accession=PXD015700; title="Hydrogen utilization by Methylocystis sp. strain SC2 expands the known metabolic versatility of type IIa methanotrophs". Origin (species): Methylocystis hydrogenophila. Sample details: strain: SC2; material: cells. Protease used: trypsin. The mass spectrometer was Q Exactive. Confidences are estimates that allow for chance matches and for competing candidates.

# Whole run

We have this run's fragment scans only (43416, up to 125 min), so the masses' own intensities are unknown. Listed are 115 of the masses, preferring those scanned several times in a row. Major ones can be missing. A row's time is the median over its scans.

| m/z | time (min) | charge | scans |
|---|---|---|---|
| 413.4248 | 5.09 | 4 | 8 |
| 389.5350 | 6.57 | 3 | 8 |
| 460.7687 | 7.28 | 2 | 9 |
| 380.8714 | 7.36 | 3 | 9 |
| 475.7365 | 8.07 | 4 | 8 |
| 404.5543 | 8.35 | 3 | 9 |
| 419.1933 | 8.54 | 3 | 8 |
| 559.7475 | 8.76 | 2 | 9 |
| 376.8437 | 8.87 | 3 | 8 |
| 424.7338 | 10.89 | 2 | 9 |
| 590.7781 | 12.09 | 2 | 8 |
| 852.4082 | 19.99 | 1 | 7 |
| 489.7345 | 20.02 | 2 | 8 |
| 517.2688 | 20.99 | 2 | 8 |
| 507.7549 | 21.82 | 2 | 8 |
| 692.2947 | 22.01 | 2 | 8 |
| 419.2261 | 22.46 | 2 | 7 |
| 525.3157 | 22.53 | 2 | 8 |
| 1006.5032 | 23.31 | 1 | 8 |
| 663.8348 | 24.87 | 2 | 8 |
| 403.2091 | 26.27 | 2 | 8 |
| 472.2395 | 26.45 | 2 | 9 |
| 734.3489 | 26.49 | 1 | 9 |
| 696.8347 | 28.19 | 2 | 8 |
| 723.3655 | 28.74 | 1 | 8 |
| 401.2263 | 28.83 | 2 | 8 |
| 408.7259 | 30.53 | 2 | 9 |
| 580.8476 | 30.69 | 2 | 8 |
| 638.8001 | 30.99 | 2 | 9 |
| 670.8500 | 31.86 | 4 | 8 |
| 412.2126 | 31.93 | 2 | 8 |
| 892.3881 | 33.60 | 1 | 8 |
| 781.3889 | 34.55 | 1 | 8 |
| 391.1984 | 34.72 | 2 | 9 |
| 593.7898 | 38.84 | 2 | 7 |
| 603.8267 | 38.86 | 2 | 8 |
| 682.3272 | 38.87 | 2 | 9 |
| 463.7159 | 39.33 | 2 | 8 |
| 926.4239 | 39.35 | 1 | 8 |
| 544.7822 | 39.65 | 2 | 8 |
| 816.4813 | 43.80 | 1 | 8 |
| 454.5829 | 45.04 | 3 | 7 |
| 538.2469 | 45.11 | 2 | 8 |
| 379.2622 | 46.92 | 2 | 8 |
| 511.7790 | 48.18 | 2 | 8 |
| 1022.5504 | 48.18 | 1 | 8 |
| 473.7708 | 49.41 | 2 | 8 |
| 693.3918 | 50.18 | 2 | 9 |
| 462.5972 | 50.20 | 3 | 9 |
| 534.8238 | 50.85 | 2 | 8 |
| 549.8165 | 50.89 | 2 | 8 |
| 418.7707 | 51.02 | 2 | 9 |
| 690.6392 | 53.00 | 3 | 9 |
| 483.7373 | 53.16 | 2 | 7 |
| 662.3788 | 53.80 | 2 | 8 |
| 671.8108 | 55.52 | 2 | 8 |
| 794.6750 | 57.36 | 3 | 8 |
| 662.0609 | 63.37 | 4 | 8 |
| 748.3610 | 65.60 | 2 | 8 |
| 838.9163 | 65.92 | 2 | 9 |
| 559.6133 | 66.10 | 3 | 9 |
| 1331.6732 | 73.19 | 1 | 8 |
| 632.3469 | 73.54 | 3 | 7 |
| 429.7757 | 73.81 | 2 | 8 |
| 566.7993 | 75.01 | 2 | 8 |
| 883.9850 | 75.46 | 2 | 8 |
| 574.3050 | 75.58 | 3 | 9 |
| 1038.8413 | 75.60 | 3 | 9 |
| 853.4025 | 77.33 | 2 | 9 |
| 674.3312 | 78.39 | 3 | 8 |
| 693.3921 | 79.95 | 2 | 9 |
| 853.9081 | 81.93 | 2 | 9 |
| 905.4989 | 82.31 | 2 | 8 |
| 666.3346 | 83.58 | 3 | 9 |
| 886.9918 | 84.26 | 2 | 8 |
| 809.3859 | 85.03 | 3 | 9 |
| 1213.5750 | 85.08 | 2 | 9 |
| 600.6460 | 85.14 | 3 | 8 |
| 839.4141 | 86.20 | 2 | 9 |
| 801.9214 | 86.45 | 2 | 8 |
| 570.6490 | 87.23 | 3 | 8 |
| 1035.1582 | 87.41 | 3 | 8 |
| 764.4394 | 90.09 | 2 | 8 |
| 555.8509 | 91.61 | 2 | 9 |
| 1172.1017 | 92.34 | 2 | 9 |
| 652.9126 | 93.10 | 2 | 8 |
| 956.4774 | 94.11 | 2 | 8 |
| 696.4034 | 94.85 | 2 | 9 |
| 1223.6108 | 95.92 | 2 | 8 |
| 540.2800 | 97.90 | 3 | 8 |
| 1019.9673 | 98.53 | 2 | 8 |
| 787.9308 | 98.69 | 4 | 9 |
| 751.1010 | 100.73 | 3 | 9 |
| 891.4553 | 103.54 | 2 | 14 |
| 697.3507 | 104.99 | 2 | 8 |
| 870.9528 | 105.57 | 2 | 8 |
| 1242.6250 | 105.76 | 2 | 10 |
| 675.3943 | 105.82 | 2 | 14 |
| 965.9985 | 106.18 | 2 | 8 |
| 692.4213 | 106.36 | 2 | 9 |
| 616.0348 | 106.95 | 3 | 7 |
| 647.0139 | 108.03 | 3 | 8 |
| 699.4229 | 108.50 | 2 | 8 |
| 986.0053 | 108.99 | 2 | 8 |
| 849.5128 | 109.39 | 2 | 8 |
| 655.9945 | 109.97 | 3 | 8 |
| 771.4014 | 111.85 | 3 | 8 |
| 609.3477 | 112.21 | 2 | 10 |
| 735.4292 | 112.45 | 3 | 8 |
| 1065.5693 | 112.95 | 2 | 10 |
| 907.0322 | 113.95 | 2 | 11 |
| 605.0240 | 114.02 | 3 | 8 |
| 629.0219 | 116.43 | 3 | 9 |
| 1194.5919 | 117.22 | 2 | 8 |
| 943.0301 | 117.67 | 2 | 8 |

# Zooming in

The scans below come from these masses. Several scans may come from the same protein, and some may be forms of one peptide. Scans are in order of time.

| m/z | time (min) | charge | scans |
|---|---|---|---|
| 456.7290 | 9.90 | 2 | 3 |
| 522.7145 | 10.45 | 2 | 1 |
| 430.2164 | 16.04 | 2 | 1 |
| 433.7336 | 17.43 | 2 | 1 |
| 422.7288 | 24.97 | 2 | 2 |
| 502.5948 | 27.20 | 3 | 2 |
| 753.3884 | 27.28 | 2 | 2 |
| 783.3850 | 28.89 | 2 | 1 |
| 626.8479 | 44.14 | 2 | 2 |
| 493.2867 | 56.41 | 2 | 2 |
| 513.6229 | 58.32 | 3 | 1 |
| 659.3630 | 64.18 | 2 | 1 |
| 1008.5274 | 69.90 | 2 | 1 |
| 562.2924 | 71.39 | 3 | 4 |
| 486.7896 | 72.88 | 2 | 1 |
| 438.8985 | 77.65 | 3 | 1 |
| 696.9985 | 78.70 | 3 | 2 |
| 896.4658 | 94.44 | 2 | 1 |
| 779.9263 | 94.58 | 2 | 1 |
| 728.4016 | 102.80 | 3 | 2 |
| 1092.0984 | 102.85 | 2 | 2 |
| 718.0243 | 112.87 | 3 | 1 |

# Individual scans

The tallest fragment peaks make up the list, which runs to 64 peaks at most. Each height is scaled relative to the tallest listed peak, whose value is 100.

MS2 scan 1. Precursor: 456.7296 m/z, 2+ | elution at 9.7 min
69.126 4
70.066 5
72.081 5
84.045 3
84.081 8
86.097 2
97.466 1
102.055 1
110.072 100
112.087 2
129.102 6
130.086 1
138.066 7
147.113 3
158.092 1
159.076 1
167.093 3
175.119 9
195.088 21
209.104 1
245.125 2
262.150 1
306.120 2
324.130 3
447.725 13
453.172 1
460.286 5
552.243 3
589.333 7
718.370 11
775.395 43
Peaks accounted for: -
Candidate: unknown

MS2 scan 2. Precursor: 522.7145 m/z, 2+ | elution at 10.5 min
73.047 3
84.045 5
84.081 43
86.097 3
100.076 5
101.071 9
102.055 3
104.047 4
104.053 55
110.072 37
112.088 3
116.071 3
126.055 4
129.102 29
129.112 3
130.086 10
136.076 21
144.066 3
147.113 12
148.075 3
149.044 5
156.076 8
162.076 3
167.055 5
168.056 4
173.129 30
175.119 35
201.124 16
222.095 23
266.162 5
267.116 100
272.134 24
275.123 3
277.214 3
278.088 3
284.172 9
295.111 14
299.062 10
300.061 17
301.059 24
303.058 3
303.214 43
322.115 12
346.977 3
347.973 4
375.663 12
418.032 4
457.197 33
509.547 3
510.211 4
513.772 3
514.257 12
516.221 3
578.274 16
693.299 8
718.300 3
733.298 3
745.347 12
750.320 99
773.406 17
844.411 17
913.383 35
Peaks accounted for: y1 at 175.119, y2 at 303.214, y4 at 578.274, y5 at 693.299, y6 at 750.320, y6++ at 375.663, y7 at 913.383, y7++ at 457.197, b2 at 295.111, y6-NH3 at 733.298, a2 at 267.116, Imm-K-NH3 at 84.081, Imm-M at 104.053, Imm-R-NH3 at 112.088, Imm-Y at 136.076
Candidate: MYGDC[Carbamidomethyl]DKR
ID confidence: high
Protein: M15 family metallopeptidase (F7D13_08965, A0ABX6EJN6, Methylocystis rosea)

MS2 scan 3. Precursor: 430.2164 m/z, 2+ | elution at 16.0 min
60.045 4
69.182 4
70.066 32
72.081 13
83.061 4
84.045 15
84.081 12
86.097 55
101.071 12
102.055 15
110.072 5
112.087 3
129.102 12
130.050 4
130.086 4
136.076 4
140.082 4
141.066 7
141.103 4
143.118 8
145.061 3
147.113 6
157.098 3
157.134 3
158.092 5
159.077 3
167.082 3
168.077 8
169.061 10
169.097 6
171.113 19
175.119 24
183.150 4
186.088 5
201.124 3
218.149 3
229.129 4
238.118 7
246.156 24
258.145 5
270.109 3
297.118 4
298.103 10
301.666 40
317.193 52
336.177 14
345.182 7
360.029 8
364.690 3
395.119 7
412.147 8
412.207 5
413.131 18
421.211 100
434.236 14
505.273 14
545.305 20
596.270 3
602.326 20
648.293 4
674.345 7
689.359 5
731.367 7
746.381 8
Peaks accounted for: y1 at 175.119, y2 at 246.156, y3 at 317.193, y5 at 545.305, y6 at 674.345, y7 at 731.367, b2 at 186.088, y2-NH3 at 229.129, b2-H2O at 168.077, b2-NH3 at 169.061, b3-H2O at 297.118, b3-NH3 at 298.103, b4-H2O at 412.147, b4-NH3 at 413.131, b6-H2O at 596.270, a1 at 101.071, a2 at 158.092, precursor-H2O++ at 421.211, Imm-E-H2O at 84.045, Imm-L/I at 86.097, Imm-E at 102.055, Imm-R-NH3 at 112.087
Candidate: QGEDLAAR
ID confidence: high
Protein: Apolipoprotein acyltransferase (F7D13_14795, A0ABX6EM46, Methylocystis rosea)
Probable second peptide in the scan: LGSPAATSR (2+, m/z 430.23): b2 at 171.113, b3 at 258.145, y4 at 434.236, y5 at 505.273, y6 at 602.326, y7 at 689.359, y8 at 746.381

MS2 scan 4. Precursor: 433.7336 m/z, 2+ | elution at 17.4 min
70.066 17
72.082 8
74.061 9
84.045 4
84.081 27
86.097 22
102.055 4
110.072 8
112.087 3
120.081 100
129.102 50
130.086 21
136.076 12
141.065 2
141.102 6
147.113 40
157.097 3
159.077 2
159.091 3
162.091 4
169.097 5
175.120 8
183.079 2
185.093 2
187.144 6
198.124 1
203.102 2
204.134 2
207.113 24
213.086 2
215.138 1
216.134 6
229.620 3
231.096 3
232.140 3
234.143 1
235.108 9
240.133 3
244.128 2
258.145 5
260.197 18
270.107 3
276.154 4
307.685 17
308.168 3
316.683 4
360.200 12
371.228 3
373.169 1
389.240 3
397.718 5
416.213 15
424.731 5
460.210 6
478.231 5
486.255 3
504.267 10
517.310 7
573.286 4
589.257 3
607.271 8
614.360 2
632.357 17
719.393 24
Peaks accounted for: -
Candidate: no confident match

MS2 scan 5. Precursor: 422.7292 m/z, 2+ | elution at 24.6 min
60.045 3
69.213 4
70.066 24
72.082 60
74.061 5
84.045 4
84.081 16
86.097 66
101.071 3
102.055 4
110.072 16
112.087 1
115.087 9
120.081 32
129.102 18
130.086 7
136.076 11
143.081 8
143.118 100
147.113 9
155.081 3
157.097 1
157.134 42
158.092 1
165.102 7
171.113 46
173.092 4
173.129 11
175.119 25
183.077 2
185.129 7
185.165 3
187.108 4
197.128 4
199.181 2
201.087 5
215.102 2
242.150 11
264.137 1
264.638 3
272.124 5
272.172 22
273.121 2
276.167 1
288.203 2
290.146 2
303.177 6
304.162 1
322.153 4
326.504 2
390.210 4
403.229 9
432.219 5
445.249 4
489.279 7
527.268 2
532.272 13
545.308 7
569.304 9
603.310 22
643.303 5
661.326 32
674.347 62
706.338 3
Peaks accounted for: y1 at 175.119, y2 at 290.146, y3 at 403.229, y4 at 532.272, y5 at 603.310, y6 at 674.347, b2 at 171.113, b3 at 242.150, y1-NH3 at 158.092, y2-NH3 at 273.121, a2 at 143.118, internal-AA-CO at 115.087, internal-AA at 143.081, internal-AE-CO at 173.092, internal-AE-H2O at 183.077, internal-AE at 201.087, internal-AAE at 272.124, Imm-V at 72.082, Imm-E-H2O at 84.045, Imm-L/I at 86.097, Imm-E at 102.055, Imm-R-NH3 at 112.087
Candidate: AVAAEIDR
ID confidence: fairly high
Protein: M15 family metallopeptidase (F7D13_08965, A0ABX6EJN6, Methylocystis rosea)

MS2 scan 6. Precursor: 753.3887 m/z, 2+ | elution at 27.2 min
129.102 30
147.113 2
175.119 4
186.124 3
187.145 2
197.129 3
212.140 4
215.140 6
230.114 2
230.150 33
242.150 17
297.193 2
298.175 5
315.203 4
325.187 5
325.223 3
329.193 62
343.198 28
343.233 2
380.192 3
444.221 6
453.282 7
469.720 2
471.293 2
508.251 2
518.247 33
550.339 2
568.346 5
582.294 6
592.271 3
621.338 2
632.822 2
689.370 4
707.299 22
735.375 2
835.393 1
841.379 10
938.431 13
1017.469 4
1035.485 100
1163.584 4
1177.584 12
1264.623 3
Peaks accounted for: y1 at 175.119, y3 at 329.193, y4 at 444.221, y8 at 841.379, y9 at 938.431, y9++ at 469.720, y10 at 1035.485, y10++ at 518.247, y11 at 1163.584, y11++ at 582.294, y12 at 1264.623, y12++ at 632.822, b3 at 242.150, b4 at 343.198, b5 at 471.293, b6 at 568.346, b12 at 1177.584, y10-H2O at 1017.469, b4-H2O at 325.187, b5-H2O at 453.282, b6-H2O at 550.339, a4 at 315.203, internal-LT-CO at 187.145, internal-LT-H2O at 197.129, internal-TK-H2O at 212.140, internal-LT at 215.140, internal-TK at 230.150, internal-LTK-H2O at 325.223, internal-LTK at 343.233, internal-PGPQ at 380.192, internal-PPGPQD at 592.271
Candidate: GALTKPPGPQDDPGR
ID confidence: high
Protein: M15 family metallopeptidase (F7D13_08965, A0ABX6EJN6, Methylocystis rosea)

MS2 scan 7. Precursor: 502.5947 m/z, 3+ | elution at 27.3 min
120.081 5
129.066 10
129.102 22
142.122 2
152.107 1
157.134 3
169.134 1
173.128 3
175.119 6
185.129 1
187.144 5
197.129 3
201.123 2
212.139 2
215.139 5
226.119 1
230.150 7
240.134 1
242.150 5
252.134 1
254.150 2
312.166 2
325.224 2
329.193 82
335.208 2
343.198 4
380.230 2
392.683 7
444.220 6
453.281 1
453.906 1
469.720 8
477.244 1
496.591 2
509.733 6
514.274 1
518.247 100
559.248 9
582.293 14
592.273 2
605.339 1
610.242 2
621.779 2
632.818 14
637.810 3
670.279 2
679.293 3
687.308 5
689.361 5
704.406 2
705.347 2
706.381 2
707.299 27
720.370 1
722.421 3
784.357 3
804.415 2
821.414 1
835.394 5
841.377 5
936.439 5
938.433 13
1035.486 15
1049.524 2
Same neutral mass as scan 6, in a different charge state and at about the same time. The peaks in common include scan 6's y4, y8, y9, y9++, y10, y10++, y11++ and y12++.
Peaks accounted for: y1 at 175.119, y3 at 329.193, y4 at 444.220, y5 at 559.248, y6 at 687.308, y7 at 784.357, y7++ at 392.683, y8 at 841.377, y9 at 938.433, y9++ at 469.720, y10 at 1035.486, y10++ at 518.247, y11++ at 582.293, y12++ at 632.818, y13++ at 689.361, b2 at 129.066, b3 at 242.150, b4 at 343.198, b8 at 722.421, y3-NH3 at 312.166, y6-NH3 at 670.279, y10-NH3++ at 509.733, b5-H2O at 453.281, b8-H2O at 704.406, precursor-H2O+++ at 496.591, internal-AL-CO at 157.134, internal-AL at 185.129, internal-LT-CO at 187.144, internal-LT-H2O at 197.129, internal-TK-H2O at 212.139, internal-LT at 215.139, internal-PQ at 226.119, internal-TK at 230.150, internal-PPG at 252.134, internal-KPPG at 380.230, internal-PPGPQ at 477.244, internal-PPGPQD at 592.273
Candidate: GALTKPPGPQDDPGR
ID confidence: high
Protein: M15 family metallopeptidase (F7D13_08965, A0ABX6EJN6, Methylocystis rosea)

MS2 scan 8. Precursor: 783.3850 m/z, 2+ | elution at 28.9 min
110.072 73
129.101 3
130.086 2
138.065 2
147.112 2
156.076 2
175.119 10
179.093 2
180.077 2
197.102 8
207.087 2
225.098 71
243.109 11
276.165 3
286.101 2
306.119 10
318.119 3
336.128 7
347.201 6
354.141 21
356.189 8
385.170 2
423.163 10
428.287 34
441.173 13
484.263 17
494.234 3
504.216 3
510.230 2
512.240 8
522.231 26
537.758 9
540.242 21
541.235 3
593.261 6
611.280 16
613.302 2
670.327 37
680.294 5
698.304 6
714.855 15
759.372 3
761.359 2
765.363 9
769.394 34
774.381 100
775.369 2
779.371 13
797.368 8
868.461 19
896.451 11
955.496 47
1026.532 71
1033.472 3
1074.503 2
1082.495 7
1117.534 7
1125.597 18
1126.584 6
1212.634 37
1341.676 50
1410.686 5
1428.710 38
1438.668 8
Peaks accounted for: y1 at 175.119, y2 at 276.165, y3 at 347.201, y4 at 484.263, y5 at 613.302, y6 at 670.327, y7 at 769.394, y8 at 868.461, y9 at 955.496, y10 at 1026.532, y11 at 1125.597, y12 at 1212.634, y13 at 1341.676, y14 at 1428.710, y14++ at 714.855, b2 at 225.098, b3 at 354.141, b4 at 441.173, b5 at 540.242, b6 at 611.280, b7 at 698.304, b9 at 896.451, y14-H2O at 1410.686, b2-H2O at 207.087, b3-H2O at 336.128, b4-H2O at 423.163, b5-H2O at 522.231, b6-H2O at 593.261, b7-H2O at 680.294, b8-H2O at 779.371, a2 at 197.102, precursor-H2O++ at 774.381, Imm-H at 110.072
Candidate: HSESVASVVGEHATR
ID confidence: high
Protein: Apolipoprotein acyltransferase (F7D13_14795, A0ABX6EM46, Methylocystis rosea)

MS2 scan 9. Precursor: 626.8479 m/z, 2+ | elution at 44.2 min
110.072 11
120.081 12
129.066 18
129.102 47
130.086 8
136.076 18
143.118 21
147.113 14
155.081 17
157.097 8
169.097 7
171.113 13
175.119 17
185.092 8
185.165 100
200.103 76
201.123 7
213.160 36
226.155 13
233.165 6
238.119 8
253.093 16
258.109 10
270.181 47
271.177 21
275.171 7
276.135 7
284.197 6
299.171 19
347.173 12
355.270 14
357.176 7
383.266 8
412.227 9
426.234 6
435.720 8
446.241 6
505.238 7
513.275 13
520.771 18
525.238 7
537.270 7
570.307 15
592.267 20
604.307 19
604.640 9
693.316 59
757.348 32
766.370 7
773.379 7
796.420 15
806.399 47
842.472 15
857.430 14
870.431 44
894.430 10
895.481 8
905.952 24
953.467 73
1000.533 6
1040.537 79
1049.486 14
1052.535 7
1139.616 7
Peaks accounted for: y1 at 147.113, y2 at 275.171, y3 at 412.227, y4 at 513.275, y6 at 757.348, y7 at 870.431, y7++ at 435.720, y9 at 1040.537, y9++ at 520.771, y10++ at 570.307, b2 at 213.160, b3 at 270.181, b4 at 383.266, y1-H2O at 129.102, y1-NH3 at 130.086, a2 at 185.165, a4 at 355.270, internal-GLL at 284.197, Imm-H at 110.072
Candidate: IVGLLEDTHQK
ID confidence: high
Protein: Apolipoprotein acyltransferase (F7D13_14795, A0ABX6EM46, Methylocystis rosea)

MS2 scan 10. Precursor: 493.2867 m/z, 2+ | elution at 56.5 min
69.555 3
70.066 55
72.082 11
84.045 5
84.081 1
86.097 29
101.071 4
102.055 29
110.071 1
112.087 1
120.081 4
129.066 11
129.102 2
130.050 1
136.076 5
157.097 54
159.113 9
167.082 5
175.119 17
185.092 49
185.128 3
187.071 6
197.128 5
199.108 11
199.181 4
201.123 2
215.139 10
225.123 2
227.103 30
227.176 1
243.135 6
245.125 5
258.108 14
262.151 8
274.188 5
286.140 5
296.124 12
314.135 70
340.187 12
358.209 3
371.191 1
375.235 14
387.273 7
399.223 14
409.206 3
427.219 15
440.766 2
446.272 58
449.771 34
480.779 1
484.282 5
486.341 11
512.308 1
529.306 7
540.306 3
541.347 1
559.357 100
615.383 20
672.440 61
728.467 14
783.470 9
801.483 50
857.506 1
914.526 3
Peaks accounted for: y1 at 175.119, y2 at 274.188, y3 at 387.273, y4 at 486.341, y5 at 615.383, y6 at 728.467, y7 at 857.506, y8 at 914.526, b2 at 129.066, b3 at 258.108, b4 at 371.191, a2 at 101.071, precursor-H2O++ at 484.282, Imm-V at 72.082, Imm-E-H2O at 84.045, Imm-L/I at 86.097, Imm-E at 102.055, Imm-R-NH3 at 112.087
Candidate: AGELEVIVR
ID confidence: high
Protein: Apolipoprotein acyltransferase (F7D13_14795, A0ABX6EM46, Methylocystis rosea)

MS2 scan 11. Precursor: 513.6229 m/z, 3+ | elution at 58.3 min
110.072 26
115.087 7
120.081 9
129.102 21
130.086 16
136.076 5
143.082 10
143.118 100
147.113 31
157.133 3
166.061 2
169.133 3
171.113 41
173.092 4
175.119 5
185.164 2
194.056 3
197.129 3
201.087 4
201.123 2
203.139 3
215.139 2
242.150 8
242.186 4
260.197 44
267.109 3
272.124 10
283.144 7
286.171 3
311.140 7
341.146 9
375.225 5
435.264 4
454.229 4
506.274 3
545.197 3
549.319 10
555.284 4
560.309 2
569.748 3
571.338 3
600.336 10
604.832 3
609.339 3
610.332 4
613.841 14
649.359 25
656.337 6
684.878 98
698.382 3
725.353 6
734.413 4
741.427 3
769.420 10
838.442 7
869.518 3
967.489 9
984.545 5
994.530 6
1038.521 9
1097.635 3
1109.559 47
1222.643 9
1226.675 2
Relative to scan 5, the neutral mass is about 694.40 Da heavier. Recurring here: that scan's b2 and b3. Shifted by that mass: scan 5's y1 to 869.518 (y7 here), y2 to 984.545 (y8 here), y3 to 1097.635 (y9 here), y4 to 1226.675 (y10 here).
Peaks accounted for: y1 at 147.113, y2 at 260.197, y3 at 375.225, y5 at 600.336, y7 at 869.518, y7++ at 435.264, y8 at 984.545, y9 at 1097.635, y9++ at 549.319, y10 at 1226.675, y10++ at 613.841, y11++ at 649.359, y12++ at 684.878, y13++ at 734.413, b2 at 171.113, b3 at 242.150, y1-H2O at 129.102, y1-NH3 at 130.086, y2-H2O at 242.186, y10-H2O++ at 604.832, a2 at 143.118, internal-AA-CO at 115.087, internal-AA at 143.082, internal-AE-CO at 173.092, internal-AE at 201.087, internal-AAE at 272.124, internal-PQD at 341.146, internal-LPQD at 454.229
Candidate: AVAAEIDRLPQDIK
ID confidence: high
Protein: M15 family metallopeptidase (F7D13_08965, A0ABX6EJN6, Methylocystis rosea)

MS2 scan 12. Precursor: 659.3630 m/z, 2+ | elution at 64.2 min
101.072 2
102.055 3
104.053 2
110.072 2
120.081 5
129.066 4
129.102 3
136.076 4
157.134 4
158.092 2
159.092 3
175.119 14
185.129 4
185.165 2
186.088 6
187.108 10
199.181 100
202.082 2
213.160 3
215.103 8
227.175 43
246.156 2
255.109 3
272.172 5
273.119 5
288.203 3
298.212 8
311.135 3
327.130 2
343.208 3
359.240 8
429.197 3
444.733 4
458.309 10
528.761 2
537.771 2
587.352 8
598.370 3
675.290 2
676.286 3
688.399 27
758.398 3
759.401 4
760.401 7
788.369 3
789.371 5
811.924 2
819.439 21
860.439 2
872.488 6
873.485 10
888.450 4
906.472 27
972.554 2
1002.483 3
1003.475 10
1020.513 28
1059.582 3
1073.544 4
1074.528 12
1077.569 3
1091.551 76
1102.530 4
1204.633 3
Peaks accounted for: y1 at 175.119, y2 at 288.203, y3 at 359.240, y4 at 458.309, y5 at 587.352, y6 at 688.399, y7 at 819.439, y8 at 906.472, y9 at 1020.513, y10 at 1091.551, y11 at 1204.633, b2 at 227.175, b3 at 298.212, y1-NH3 at 158.092, y8-H2O++ at 444.733, y10-H2O at 1073.544, y10-NH3 at 1074.528, y10-NH3++ at 537.771, a2 at 199.181, internal-IA-CO at 157.134, internal-IA at 185.129, internal-AN at 186.088, internal-NS at 202.082, internal-ANS-H2O at 255.109, internal-ANS at 273.119, Imm-E at 102.055, Imm-M at 104.053
Candidate: LIANSMTEVAIR
ID confidence: high
Protein: Apolipoprotein acyltransferase (F7D13_14795, A0ABX6EM46, Methylocystis rosea)

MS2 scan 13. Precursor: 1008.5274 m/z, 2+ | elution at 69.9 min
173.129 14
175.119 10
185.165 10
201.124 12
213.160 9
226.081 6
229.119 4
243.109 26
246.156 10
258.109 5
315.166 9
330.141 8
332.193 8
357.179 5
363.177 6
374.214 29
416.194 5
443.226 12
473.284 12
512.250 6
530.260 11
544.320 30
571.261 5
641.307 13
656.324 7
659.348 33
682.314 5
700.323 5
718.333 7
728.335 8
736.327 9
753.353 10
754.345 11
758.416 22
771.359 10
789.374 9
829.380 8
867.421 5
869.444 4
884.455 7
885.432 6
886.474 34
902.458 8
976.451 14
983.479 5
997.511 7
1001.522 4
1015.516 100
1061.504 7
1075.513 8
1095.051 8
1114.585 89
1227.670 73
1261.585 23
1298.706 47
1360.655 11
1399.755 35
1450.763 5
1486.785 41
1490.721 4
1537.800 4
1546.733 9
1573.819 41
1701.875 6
Peaks accounted for: y1 at 175.119, y2 at 246.156, y3 at 374.214, y4 at 473.284, y5 at 544.320, y6 at 659.348, y7 at 758.416, y8 at 886.474, y9 at 1015.516, y10 at 1114.585, y11 at 1227.670, y12 at 1298.706, y13 at 1399.755, y14 at 1486.785, y15 at 1573.819, y16 at 1701.875, b2 at 201.124, b3 at 315.166, b4 at 443.226, b5 at 530.260, b7 at 718.333, b8 at 789.374, b9 at 902.458, b10 at 1001.522, y8-NH3 at 869.444, y9-H2O at 997.511, b5-H2O at 512.250, b7-H2O at 700.323, b8-H2O at 771.359, b9-H2O at 884.455, b9-NH3 at 885.432, a2 at 173.129, internal-LV-CO at 185.165, internal-LV at 213.160, internal-VE at 229.119, internal-NQ at 243.109, internal-EQ at 258.109, internal-NQS at 330.141, internal-VEQ at 357.179
Candidate: SLNQSSTALVEQVDAVQAR
ID confidence: fairly high
Protein: Apolipoprotein acyltransferase (F7D13_14795, A0ABX6EM46, Methylocystis rosea)

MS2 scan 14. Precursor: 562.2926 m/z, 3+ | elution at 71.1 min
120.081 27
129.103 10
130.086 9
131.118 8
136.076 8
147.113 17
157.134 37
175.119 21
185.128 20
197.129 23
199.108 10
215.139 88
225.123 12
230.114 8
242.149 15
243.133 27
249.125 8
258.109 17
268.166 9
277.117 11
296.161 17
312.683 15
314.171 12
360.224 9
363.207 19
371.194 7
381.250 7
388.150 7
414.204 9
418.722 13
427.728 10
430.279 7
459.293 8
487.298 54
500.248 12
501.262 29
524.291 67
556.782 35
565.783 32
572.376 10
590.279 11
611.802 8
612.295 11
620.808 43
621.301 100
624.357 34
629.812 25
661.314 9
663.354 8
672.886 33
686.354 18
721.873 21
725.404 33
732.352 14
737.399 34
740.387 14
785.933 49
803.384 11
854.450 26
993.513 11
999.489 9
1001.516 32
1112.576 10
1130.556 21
Peaks accounted for: y1 at 175.119, y4 at 430.279, y5 at 487.298, y6 at 624.357, y6++ at 312.683, y7 at 725.404, y7++ at 363.207, y8 at 854.450, y8++ at 427.728, y9 at 1001.516, y9++ at 501.262, y10 at 1130.556, y10++ at 565.783, y11++ at 629.812, y12++ at 686.354, y13++ at 721.873, b2 at 243.133, b3 at 314.171, y8-H2O++ at 418.722, y10-H2O++ at 556.782, y11-H2O++ at 620.808, y11-NH3++ at 621.301, b2-H2O at 225.123, b3-H2O at 296.161, a2 at 215.139, internal-LA-CO at 157.134, internal-LA at 185.128, internal-QE-CO at 230.114, internal-LQ at 242.149, internal-EF-CO at 249.125, internal-QE at 258.109, internal-EF at 277.117, internal-LQE at 371.194, Imm-F at 120.081
Candidate: ELALQEFETHGAALR
ID confidence: high
Protein: Apolipoprotein acyltransferase (F7D13_14795, A0ABX6EM46, Methylocystis rosea)

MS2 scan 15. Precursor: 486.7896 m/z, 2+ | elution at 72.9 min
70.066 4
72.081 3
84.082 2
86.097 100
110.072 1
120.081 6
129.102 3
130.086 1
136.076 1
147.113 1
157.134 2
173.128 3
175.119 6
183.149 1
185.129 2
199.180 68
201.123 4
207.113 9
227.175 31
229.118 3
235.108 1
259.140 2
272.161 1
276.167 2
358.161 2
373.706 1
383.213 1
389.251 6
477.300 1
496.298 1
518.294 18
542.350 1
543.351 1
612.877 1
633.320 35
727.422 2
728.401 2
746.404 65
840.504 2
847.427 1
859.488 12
Peaks accounted for: y1 at 175.119, y2 at 276.167, y3 at 389.251, y4 at 518.294, y5 at 633.320, y6 at 746.404, y6++ at 373.706, y7 at 859.488, b2 at 227.175, y2-NH3 at 259.140, a2 at 199.180, internal-ID-CO at 201.123, internal-ID at 229.118, internal-IDE at 358.161, Imm-L/I at 86.097
Candidate: LLIDELTR
ID confidence: high
Protein: Apolipoprotein acyltransferase (F7D13_14795, A0ABX6EM46, Methylocystis rosea)

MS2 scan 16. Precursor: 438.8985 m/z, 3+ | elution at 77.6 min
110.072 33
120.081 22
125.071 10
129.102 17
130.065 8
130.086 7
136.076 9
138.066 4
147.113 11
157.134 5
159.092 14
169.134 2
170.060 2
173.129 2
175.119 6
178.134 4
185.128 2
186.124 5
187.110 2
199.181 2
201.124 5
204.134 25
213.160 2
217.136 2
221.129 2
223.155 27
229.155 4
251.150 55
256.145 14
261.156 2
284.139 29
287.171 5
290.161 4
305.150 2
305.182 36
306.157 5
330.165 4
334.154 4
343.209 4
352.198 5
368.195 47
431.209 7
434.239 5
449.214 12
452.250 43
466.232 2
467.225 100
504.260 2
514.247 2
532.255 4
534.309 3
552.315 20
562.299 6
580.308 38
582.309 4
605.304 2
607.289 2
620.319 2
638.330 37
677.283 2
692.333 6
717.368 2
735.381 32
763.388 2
Peaks accounted for: y1 at 147.113, y2 at 204.134, y3 at 305.182, y4 at 452.250, y5 at 638.330, y6 at 735.381, y6++ at 368.195, b2 at 251.150, b3 at 352.198, b4 at 467.225, b5 at 580.308, y1-H2O at 129.102, y1-NH3 at 130.086, y2-H2O at 186.124, y2-NH3 at 187.110, y3-H2O at 287.171, y4-H2O at 434.239, y5-H2O at 620.319, y6-H2O at 717.368, b4-H2O at 449.214, b5-H2O at 562.299, a2 at 223.155, a5 at 552.315, internal-PW-CO at 256.145, internal-PW at 284.139, internal-LTD at 330.165, internal-WF at 334.154, internal-PWF at 431.209, internal-PWFT at 532.255, Imm-H at 110.072, Imm-F at 120.081, Imm-W at 159.092
Candidate: HLTDIPWFTGK
ID confidence: high
Protein: M15 family metallopeptidase (F7D13_08965, A0ABX6EJN6, Methylocystis rosea)

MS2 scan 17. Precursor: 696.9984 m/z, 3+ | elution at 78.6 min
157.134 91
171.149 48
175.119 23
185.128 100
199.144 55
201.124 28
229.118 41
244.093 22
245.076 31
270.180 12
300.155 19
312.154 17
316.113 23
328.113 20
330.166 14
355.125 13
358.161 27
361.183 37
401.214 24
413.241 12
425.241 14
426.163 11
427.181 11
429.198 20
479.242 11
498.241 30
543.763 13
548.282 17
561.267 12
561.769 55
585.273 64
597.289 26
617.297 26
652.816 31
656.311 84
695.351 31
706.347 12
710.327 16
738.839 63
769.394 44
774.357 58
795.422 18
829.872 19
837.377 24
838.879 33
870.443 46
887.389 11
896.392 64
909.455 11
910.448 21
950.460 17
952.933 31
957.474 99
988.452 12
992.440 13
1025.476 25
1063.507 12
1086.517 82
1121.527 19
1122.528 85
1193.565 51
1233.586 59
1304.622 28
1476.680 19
Peaks accounted for: y1 at 175.119, y3 at 361.183, y4 at 498.241, y5 at 585.273, y6 at 656.311, y7 at 769.394, y8 at 870.443, y9 at 957.474, y9++ at 479.242, y10 at 1086.517, y10++ at 543.763, y11 at 1233.586, y11++ at 617.297, y12 at 1304.622, y12++ at 652.816, y13++ at 710.327, y14 at 1476.680, y14++ at 738.839, y15++ at 774.357, y16++ at 838.879, y17++ at 896.392, y18++ at 952.933, y19++ at 988.452, b2 at 185.128, b4 at 413.241, y16-H2O++ at 829.872, y17-H2O++ at 887.389, a2 at 157.134, internal-LD-CO at 201.124, internal-LD at 229.118, internal-AGD at 244.093, internal-DE at 245.076, internal-ALD at 300.155, internal-DEA at 316.113, internal-LDE at 358.161, internal-ALDE at 429.198
Candidate: LALDEAGDAFESTLASHGER
ID confidence: high
Protein: Apolipoprotein acyltransferase (F7D13_14795, A0ABX6EM46, Methylocystis rosea)

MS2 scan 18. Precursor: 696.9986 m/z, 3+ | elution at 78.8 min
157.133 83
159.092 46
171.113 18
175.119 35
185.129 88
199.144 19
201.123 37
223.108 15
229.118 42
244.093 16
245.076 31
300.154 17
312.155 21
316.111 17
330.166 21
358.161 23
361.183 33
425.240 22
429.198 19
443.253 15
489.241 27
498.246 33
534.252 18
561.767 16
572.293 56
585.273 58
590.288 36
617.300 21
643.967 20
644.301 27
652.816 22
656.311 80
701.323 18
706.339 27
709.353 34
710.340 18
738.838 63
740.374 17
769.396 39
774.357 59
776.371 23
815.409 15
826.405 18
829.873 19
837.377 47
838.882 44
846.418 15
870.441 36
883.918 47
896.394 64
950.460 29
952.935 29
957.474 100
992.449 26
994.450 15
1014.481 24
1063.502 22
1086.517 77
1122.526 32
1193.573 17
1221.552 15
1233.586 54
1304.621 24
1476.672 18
Same precursor as scan 17 and at about the same time. Shared peaks include scan 17's y12, y12++, y14, y14++, y15++, y16++, y17++ and y18++.
Peaks accounted for: y1 at 175.119, y3 at 361.183, y4 at 498.246, y5 at 585.273, y6 at 656.311, y7 at 769.396, y8 at 870.441, y9 at 957.474, y10 at 1086.517, y11 at 1233.586, y11++ at 617.300, y12 at 1304.621, y12++ at 652.816, y14 at 1476.672, y14++ at 738.838, y15++ at 774.357, y16++ at 838.882, y17++ at 896.394, y18++ at 952.935, b2 at 185.129, y12-NH3++ at 644.301, y13-H2O++ at 701.323, y16-H2O++ at 829.873, a2 at 157.133, internal-LD-CO at 201.123, internal-LD at 229.118, internal-AGD at 244.093, internal-DE at 245.076, internal-ALD at 300.154, internal-DEA at 316.111, internal-LDE at 358.161, internal-ALDE at 429.198
Candidate: LALDEAGDAFESTLASHGER
ID confidence: high
Protein: Apolipoprotein acyltransferase (F7D13_14795, A0ABX6EM46, Methylocystis rosea)

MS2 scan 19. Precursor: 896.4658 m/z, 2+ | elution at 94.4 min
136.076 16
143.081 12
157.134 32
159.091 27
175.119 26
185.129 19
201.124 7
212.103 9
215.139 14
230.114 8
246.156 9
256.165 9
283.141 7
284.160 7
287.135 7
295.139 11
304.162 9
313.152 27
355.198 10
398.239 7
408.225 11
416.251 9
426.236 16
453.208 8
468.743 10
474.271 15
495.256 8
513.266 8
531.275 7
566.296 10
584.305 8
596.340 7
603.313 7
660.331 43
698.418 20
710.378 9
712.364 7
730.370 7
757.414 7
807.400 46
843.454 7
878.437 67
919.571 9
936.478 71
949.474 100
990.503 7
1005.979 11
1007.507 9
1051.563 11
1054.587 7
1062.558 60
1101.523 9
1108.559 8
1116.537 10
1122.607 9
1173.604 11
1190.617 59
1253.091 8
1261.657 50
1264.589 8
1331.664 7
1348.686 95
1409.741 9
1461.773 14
Peaks accounted for: y1 at 175.119, y2 at 304.162, y4 at 474.271, y5 at 603.313, y6 at 660.331, y7 at 807.400, y8 at 878.437, y9 at 949.474, y10 at 1062.558, y11 at 1190.617, y12 at 1261.657, y13 at 1348.686, y14 at 1461.773, b2 at 143.081, b3 at 230.114, b6 at 531.275, b8 at 730.370, b9 at 843.454, y2-NH3 at 287.135, y13-NH3 at 1331.664, b3-H2O at 212.103, b4-H2O at 313.152, b5-H2O at 426.236, b6-H2O at 513.266, b7-H2O at 584.305, b8-H2O at 712.364, internal-LA-CO at 157.134, internal-LA at 185.129, internal-LS at 201.124, internal-TL at 215.139, internal-LAA at 256.165
Candidate: AASTLSAQLAAFGEAVER
ID confidence: high
Protein: Apolipoprotein acyltransferase (F7D13_14795, A0ABX6EM46, Methylocystis rosea)

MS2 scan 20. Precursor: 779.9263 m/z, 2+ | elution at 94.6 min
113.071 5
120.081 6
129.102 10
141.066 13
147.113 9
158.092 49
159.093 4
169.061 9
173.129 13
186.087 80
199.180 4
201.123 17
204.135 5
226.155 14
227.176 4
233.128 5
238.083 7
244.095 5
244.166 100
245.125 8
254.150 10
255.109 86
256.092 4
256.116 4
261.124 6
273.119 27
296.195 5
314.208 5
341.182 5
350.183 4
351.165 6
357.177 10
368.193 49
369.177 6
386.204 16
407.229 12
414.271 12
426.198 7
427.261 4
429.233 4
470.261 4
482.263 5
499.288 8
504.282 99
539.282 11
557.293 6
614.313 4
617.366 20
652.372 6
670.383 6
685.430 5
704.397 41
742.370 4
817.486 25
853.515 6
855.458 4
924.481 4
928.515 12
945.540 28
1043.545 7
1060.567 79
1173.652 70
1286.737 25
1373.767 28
Peaks accounted for: y1 at 147.113, y2 at 244.166, y3 at 407.229, y4 at 504.282, y5 at 617.366, y6 at 704.397, y7 at 817.486, y8 at 945.540, y9 at 1060.567, y10 at 1173.652, y11 at 1286.737, y12 at 1373.767, b2 at 186.087, b3 at 273.119, b4 at 386.204, b5 at 499.288, b6 at 614.313, b7 at 742.370, b8 at 855.458, y1-H2O at 129.102, y2-H2O at 226.155, y8-NH3 at 928.515, y9-NH3 at 1043.545, b2-NH3 at 169.061, b3-H2O at 255.109, b3-NH3 at 256.092, b4-H2O at 368.193, b4-NH3 at 369.177, b5-NH3 at 482.263, b9-H2O at 924.481, a2 at 158.092, a3 at 245.125, internal-SL-CO at 173.129, internal-LL-CO at 199.180, internal-SL at 201.123, internal-LL at 227.176, internal-PY-CO at 233.128, internal-DQ at 244.095, internal-PY at 261.124, internal-SLL-H2O at 296.195, internal-SLL at 314.208, internal-LDQ at 357.177, internal-SLLD at 429.233, internal-LLDQ at 470.261
Candidate: NASLLDQLSLPYPK
ID confidence: high
Protein: M15 family metallopeptidase (F7D13_08965, A0ABX6EJN6, Methylocystis rosea)

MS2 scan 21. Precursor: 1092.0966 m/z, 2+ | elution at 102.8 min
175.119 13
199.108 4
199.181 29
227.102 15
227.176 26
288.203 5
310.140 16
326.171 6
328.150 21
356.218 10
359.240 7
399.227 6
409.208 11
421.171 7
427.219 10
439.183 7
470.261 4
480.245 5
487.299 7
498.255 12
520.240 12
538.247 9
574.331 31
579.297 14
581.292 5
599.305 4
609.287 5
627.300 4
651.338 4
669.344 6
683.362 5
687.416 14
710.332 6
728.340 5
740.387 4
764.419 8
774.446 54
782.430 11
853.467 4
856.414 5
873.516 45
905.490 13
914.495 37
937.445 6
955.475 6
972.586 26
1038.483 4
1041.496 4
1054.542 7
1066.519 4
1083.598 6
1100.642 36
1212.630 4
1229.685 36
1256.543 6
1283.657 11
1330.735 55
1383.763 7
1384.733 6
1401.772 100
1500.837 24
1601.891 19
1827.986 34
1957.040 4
Peaks accounted for: y1 at 175.119, y2 at 288.203, y3 at 359.240, y4 at 487.299, y5 at 574.331, y6 at 687.416, y7 at 774.446, y8 at 873.516, y9 at 972.586, y10 at 1100.642, y11 at 1229.685, y12 at 1330.735, y13 at 1401.772, y14 at 1500.837, y15 at 1601.891, y17 at 1827.986, y17++ at 914.495, y18 at 1957.040, b2 at 227.176, b3 at 356.218, b6 at 683.362, b7 at 782.430, b8 at 853.467, y13-H2O at 1383.763, y13-NH3 at 1384.733, y17-H2O++ at 905.490, b7-H2O at 764.419, a2 at 199.181, internal-EP-CO at 199.108, internal-EP at 227.102, internal-PET-H2O at 310.140, internal-PET at 328.150, internal-PETV at 427.219, internal-PETVA at 498.255, internal-PETVAT at 599.305
Candidate: LIEPETVATEQVVSLSQAIR
ID confidence: high
Protein: Apolipoprotein acyltransferase (F7D13_14795, A0ABX6EM46, Methylocystis rosea)

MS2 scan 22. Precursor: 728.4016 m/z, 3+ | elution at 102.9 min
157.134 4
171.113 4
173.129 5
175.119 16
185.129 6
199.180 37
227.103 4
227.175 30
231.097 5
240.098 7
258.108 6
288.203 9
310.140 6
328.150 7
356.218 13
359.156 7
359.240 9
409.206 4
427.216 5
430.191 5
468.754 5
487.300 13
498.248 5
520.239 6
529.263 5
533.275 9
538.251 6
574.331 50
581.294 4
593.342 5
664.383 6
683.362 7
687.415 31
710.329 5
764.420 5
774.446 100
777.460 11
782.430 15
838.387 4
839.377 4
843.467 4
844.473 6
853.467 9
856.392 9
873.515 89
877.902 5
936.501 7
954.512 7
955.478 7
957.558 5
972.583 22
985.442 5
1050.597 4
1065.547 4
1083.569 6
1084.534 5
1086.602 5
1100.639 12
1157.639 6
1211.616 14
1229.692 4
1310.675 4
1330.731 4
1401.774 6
Same neutral mass as scan 21, in a different charge state and at about the same time. The peaks in common include that scan's y6, y7, y8, y9, y10, y11, y12 and y13.
Peaks accounted for: y1 at 175.119, y2 at 288.203, y3 at 359.240, y4 at 487.300, y5 at 574.331, y6 at 687.415, y7 at 774.446, y8 at 873.515, y9 at 972.583, y10 at 1100.639, y11 at 1229.692, y12 at 1330.731, y13 at 1401.774, b2 at 227.175, b3 at 356.218, b6 at 683.362, b7 at 782.430, b8 at 853.467, b9 at 954.512, b11 at 1211.616, b12 at 1310.675, b7-H2O at 764.420, b9-H2O at 936.501, b10-H2O at 1065.547, a2 at 199.180, internal-AI-CO at 157.134, internal-VA at 171.113, internal-AI at 185.129, internal-EP at 227.103, internal-ET at 231.097, internal-EQ-H2O at 240.098, internal-EQ at 258.108, internal-PET-H2O at 310.140, internal-PET at 328.150, internal-TEQ at 359.156, internal-PETV at 427.216, internal-ATEQ at 430.191
Candidate: LIEPETVATEQVVSLSQAIR
ID confidence: high
Protein: Apolipoprotein acyltransferase (F7D13_14795, A0ABX6EM46, Methylocystis rosea)

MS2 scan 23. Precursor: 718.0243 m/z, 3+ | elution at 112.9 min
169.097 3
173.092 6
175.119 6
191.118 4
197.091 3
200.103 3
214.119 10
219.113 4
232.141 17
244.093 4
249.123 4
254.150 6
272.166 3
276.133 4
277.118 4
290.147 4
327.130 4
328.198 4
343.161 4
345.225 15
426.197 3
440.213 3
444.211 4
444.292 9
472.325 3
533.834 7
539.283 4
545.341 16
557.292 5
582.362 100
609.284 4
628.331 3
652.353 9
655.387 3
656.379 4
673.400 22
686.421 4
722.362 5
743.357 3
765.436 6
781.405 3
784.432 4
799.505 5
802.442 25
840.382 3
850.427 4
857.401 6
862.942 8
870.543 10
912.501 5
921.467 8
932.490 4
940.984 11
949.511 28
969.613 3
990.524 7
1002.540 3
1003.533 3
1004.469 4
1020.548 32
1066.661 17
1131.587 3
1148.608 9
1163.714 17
Peaks accounted for: y1 at 175.119, y2 at 232.141, y3 at 345.225, y4 at 444.292, y5 at 545.341, y6 at 673.400, y7 at 802.442, y8 at 949.511, y9 at 1020.548, y10 at 1148.608, b2 at 214.119, b3 at 343.161, b4 at 444.211, b5 at 557.292, b6 at 628.331, b7 at 743.357, b8 at 857.401, b9 at 1004.469, y3-NH3 at 328.198, y6-H2O at 655.387, y6-NH3 at 656.379, y7-H2O at 784.432, y8-NH3 at 932.490, y9-H2O at 1002.540, y10-NH3 at 1131.587, b2-NH3 at 197.091, b4-H2O at 426.197, b5-H2O at 539.283, b8-NH3 at 840.382, internal-AF-CO at 191.118, internal-QA at 200.103, internal-AF at 219.113, internal-NE at 244.093, internal-FE-CO at 249.123, internal-FQ at 276.133, internal-FE at 277.118
Candidate: VNETLADNFQAFEQTVLGR
ID confidence: high
Protein: Apolipoprotein acyltransferase (F7D13_14795, A0ABX6EM46, Methylocystis rosea)

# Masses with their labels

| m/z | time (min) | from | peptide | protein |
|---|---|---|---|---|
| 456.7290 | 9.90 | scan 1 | unknown | - |
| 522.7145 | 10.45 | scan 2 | MYGDC[Carbamidomethyl]DKR | M15 family metallopeptidase (A0ABX6EJN6) |
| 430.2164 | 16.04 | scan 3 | QGEDLAAR | Apolipoprotein acyltransferase (A0ABX6EM46) |
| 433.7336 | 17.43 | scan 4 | unknown | - |
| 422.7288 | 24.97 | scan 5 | AVAAEIDR | M15 family metallopeptidase (A0ABX6EJN6) |
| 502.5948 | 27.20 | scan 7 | GALTKPPGPQDDPGR | M15 family metallopeptidase (A0ABX6EJN6) |
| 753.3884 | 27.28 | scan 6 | GALTKPPGPQDDPGR | M15 family metallopeptidase (A0ABX6EJN6) |
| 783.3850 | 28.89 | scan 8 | HSESVASVVGEHATR | Apolipoprotein acyltransferase (A0ABX6EM46) |
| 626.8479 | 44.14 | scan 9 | IVGLLEDTHQK | Apolipoprotein acyltransferase (A0ABX6EM46) |
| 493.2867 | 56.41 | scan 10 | AGELEVIVR | Apolipoprotein acyltransferase (A0ABX6EM46) |
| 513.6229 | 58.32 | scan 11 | AVAAEIDRLPQDIK | M15 family metallopeptidase (A0ABX6EJN6) |
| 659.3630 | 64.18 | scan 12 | LIANSMTEVAIR | Apolipoprotein acyltransferase (A0ABX6EM46) |
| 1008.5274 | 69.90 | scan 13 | SLNQSSTALVEQVDAVQAR | Apolipoprotein acyltransferase (A0ABX6EM46) |
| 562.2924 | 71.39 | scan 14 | ELALQEFETHGAALR | Apolipoprotein acyltransferase (A0ABX6EM46) |
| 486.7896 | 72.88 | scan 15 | LLIDELTR | Apolipoprotein acyltransferase (A0ABX6EM46) |
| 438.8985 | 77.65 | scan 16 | HLTDIPWFTGK | M15 family metallopeptidase (A0ABX6EJN6) |
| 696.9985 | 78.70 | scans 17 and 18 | LALDEAGDAFESTLASHGER | Apolipoprotein acyltransferase (A0ABX6EM46) |
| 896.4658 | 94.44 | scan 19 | AASTLSAQLAAFGEAVER | Apolipoprotein acyltransferase (A0ABX6EM46) |
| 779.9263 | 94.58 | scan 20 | NASLLDQLSLPYPK | M15 family metallopeptidase (A0ABX6EJN6) |
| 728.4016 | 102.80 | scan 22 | LIEPETVATEQVVSLSQAIR | Apolipoprotein acyltransferase (A0ABX6EM46) |
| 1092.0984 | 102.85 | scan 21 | LIEPETVATEQVVSLSQAIR | Apolipoprotein acyltransferase (A0ABX6EM46) |
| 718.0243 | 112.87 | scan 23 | VNETLADNFQAFEQTVLGR | Apolipoprotein acyltransferase (A0ABX6EM46) |

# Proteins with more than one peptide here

- Scans 2, 5, 6, 7, 11, 16 and 20: 6 peptides of M15 family metallopeptidase (F7D13_08965, A0ABX6EJN6, Methylocystis rosea). These scans cover residues 66-94, 104-111, 116-126 and 141-154 of its 248 residues.
- Scans 3, 8, 9, 10, 12, 13, 14, 15, 17, 18, 19, 21, 22 and 23: 12 peptides of Apolipoprotein acyltransferase (F7D13_14795, A0ABX6EM46, Methylocystis rosea). These scans cover residues 173-204, 221-229, 248-255, 313-332, 465-475, 494-512, 531-549, 861-878, 912-919, 1000-1014 and 1042-1056 of its 2017 residues.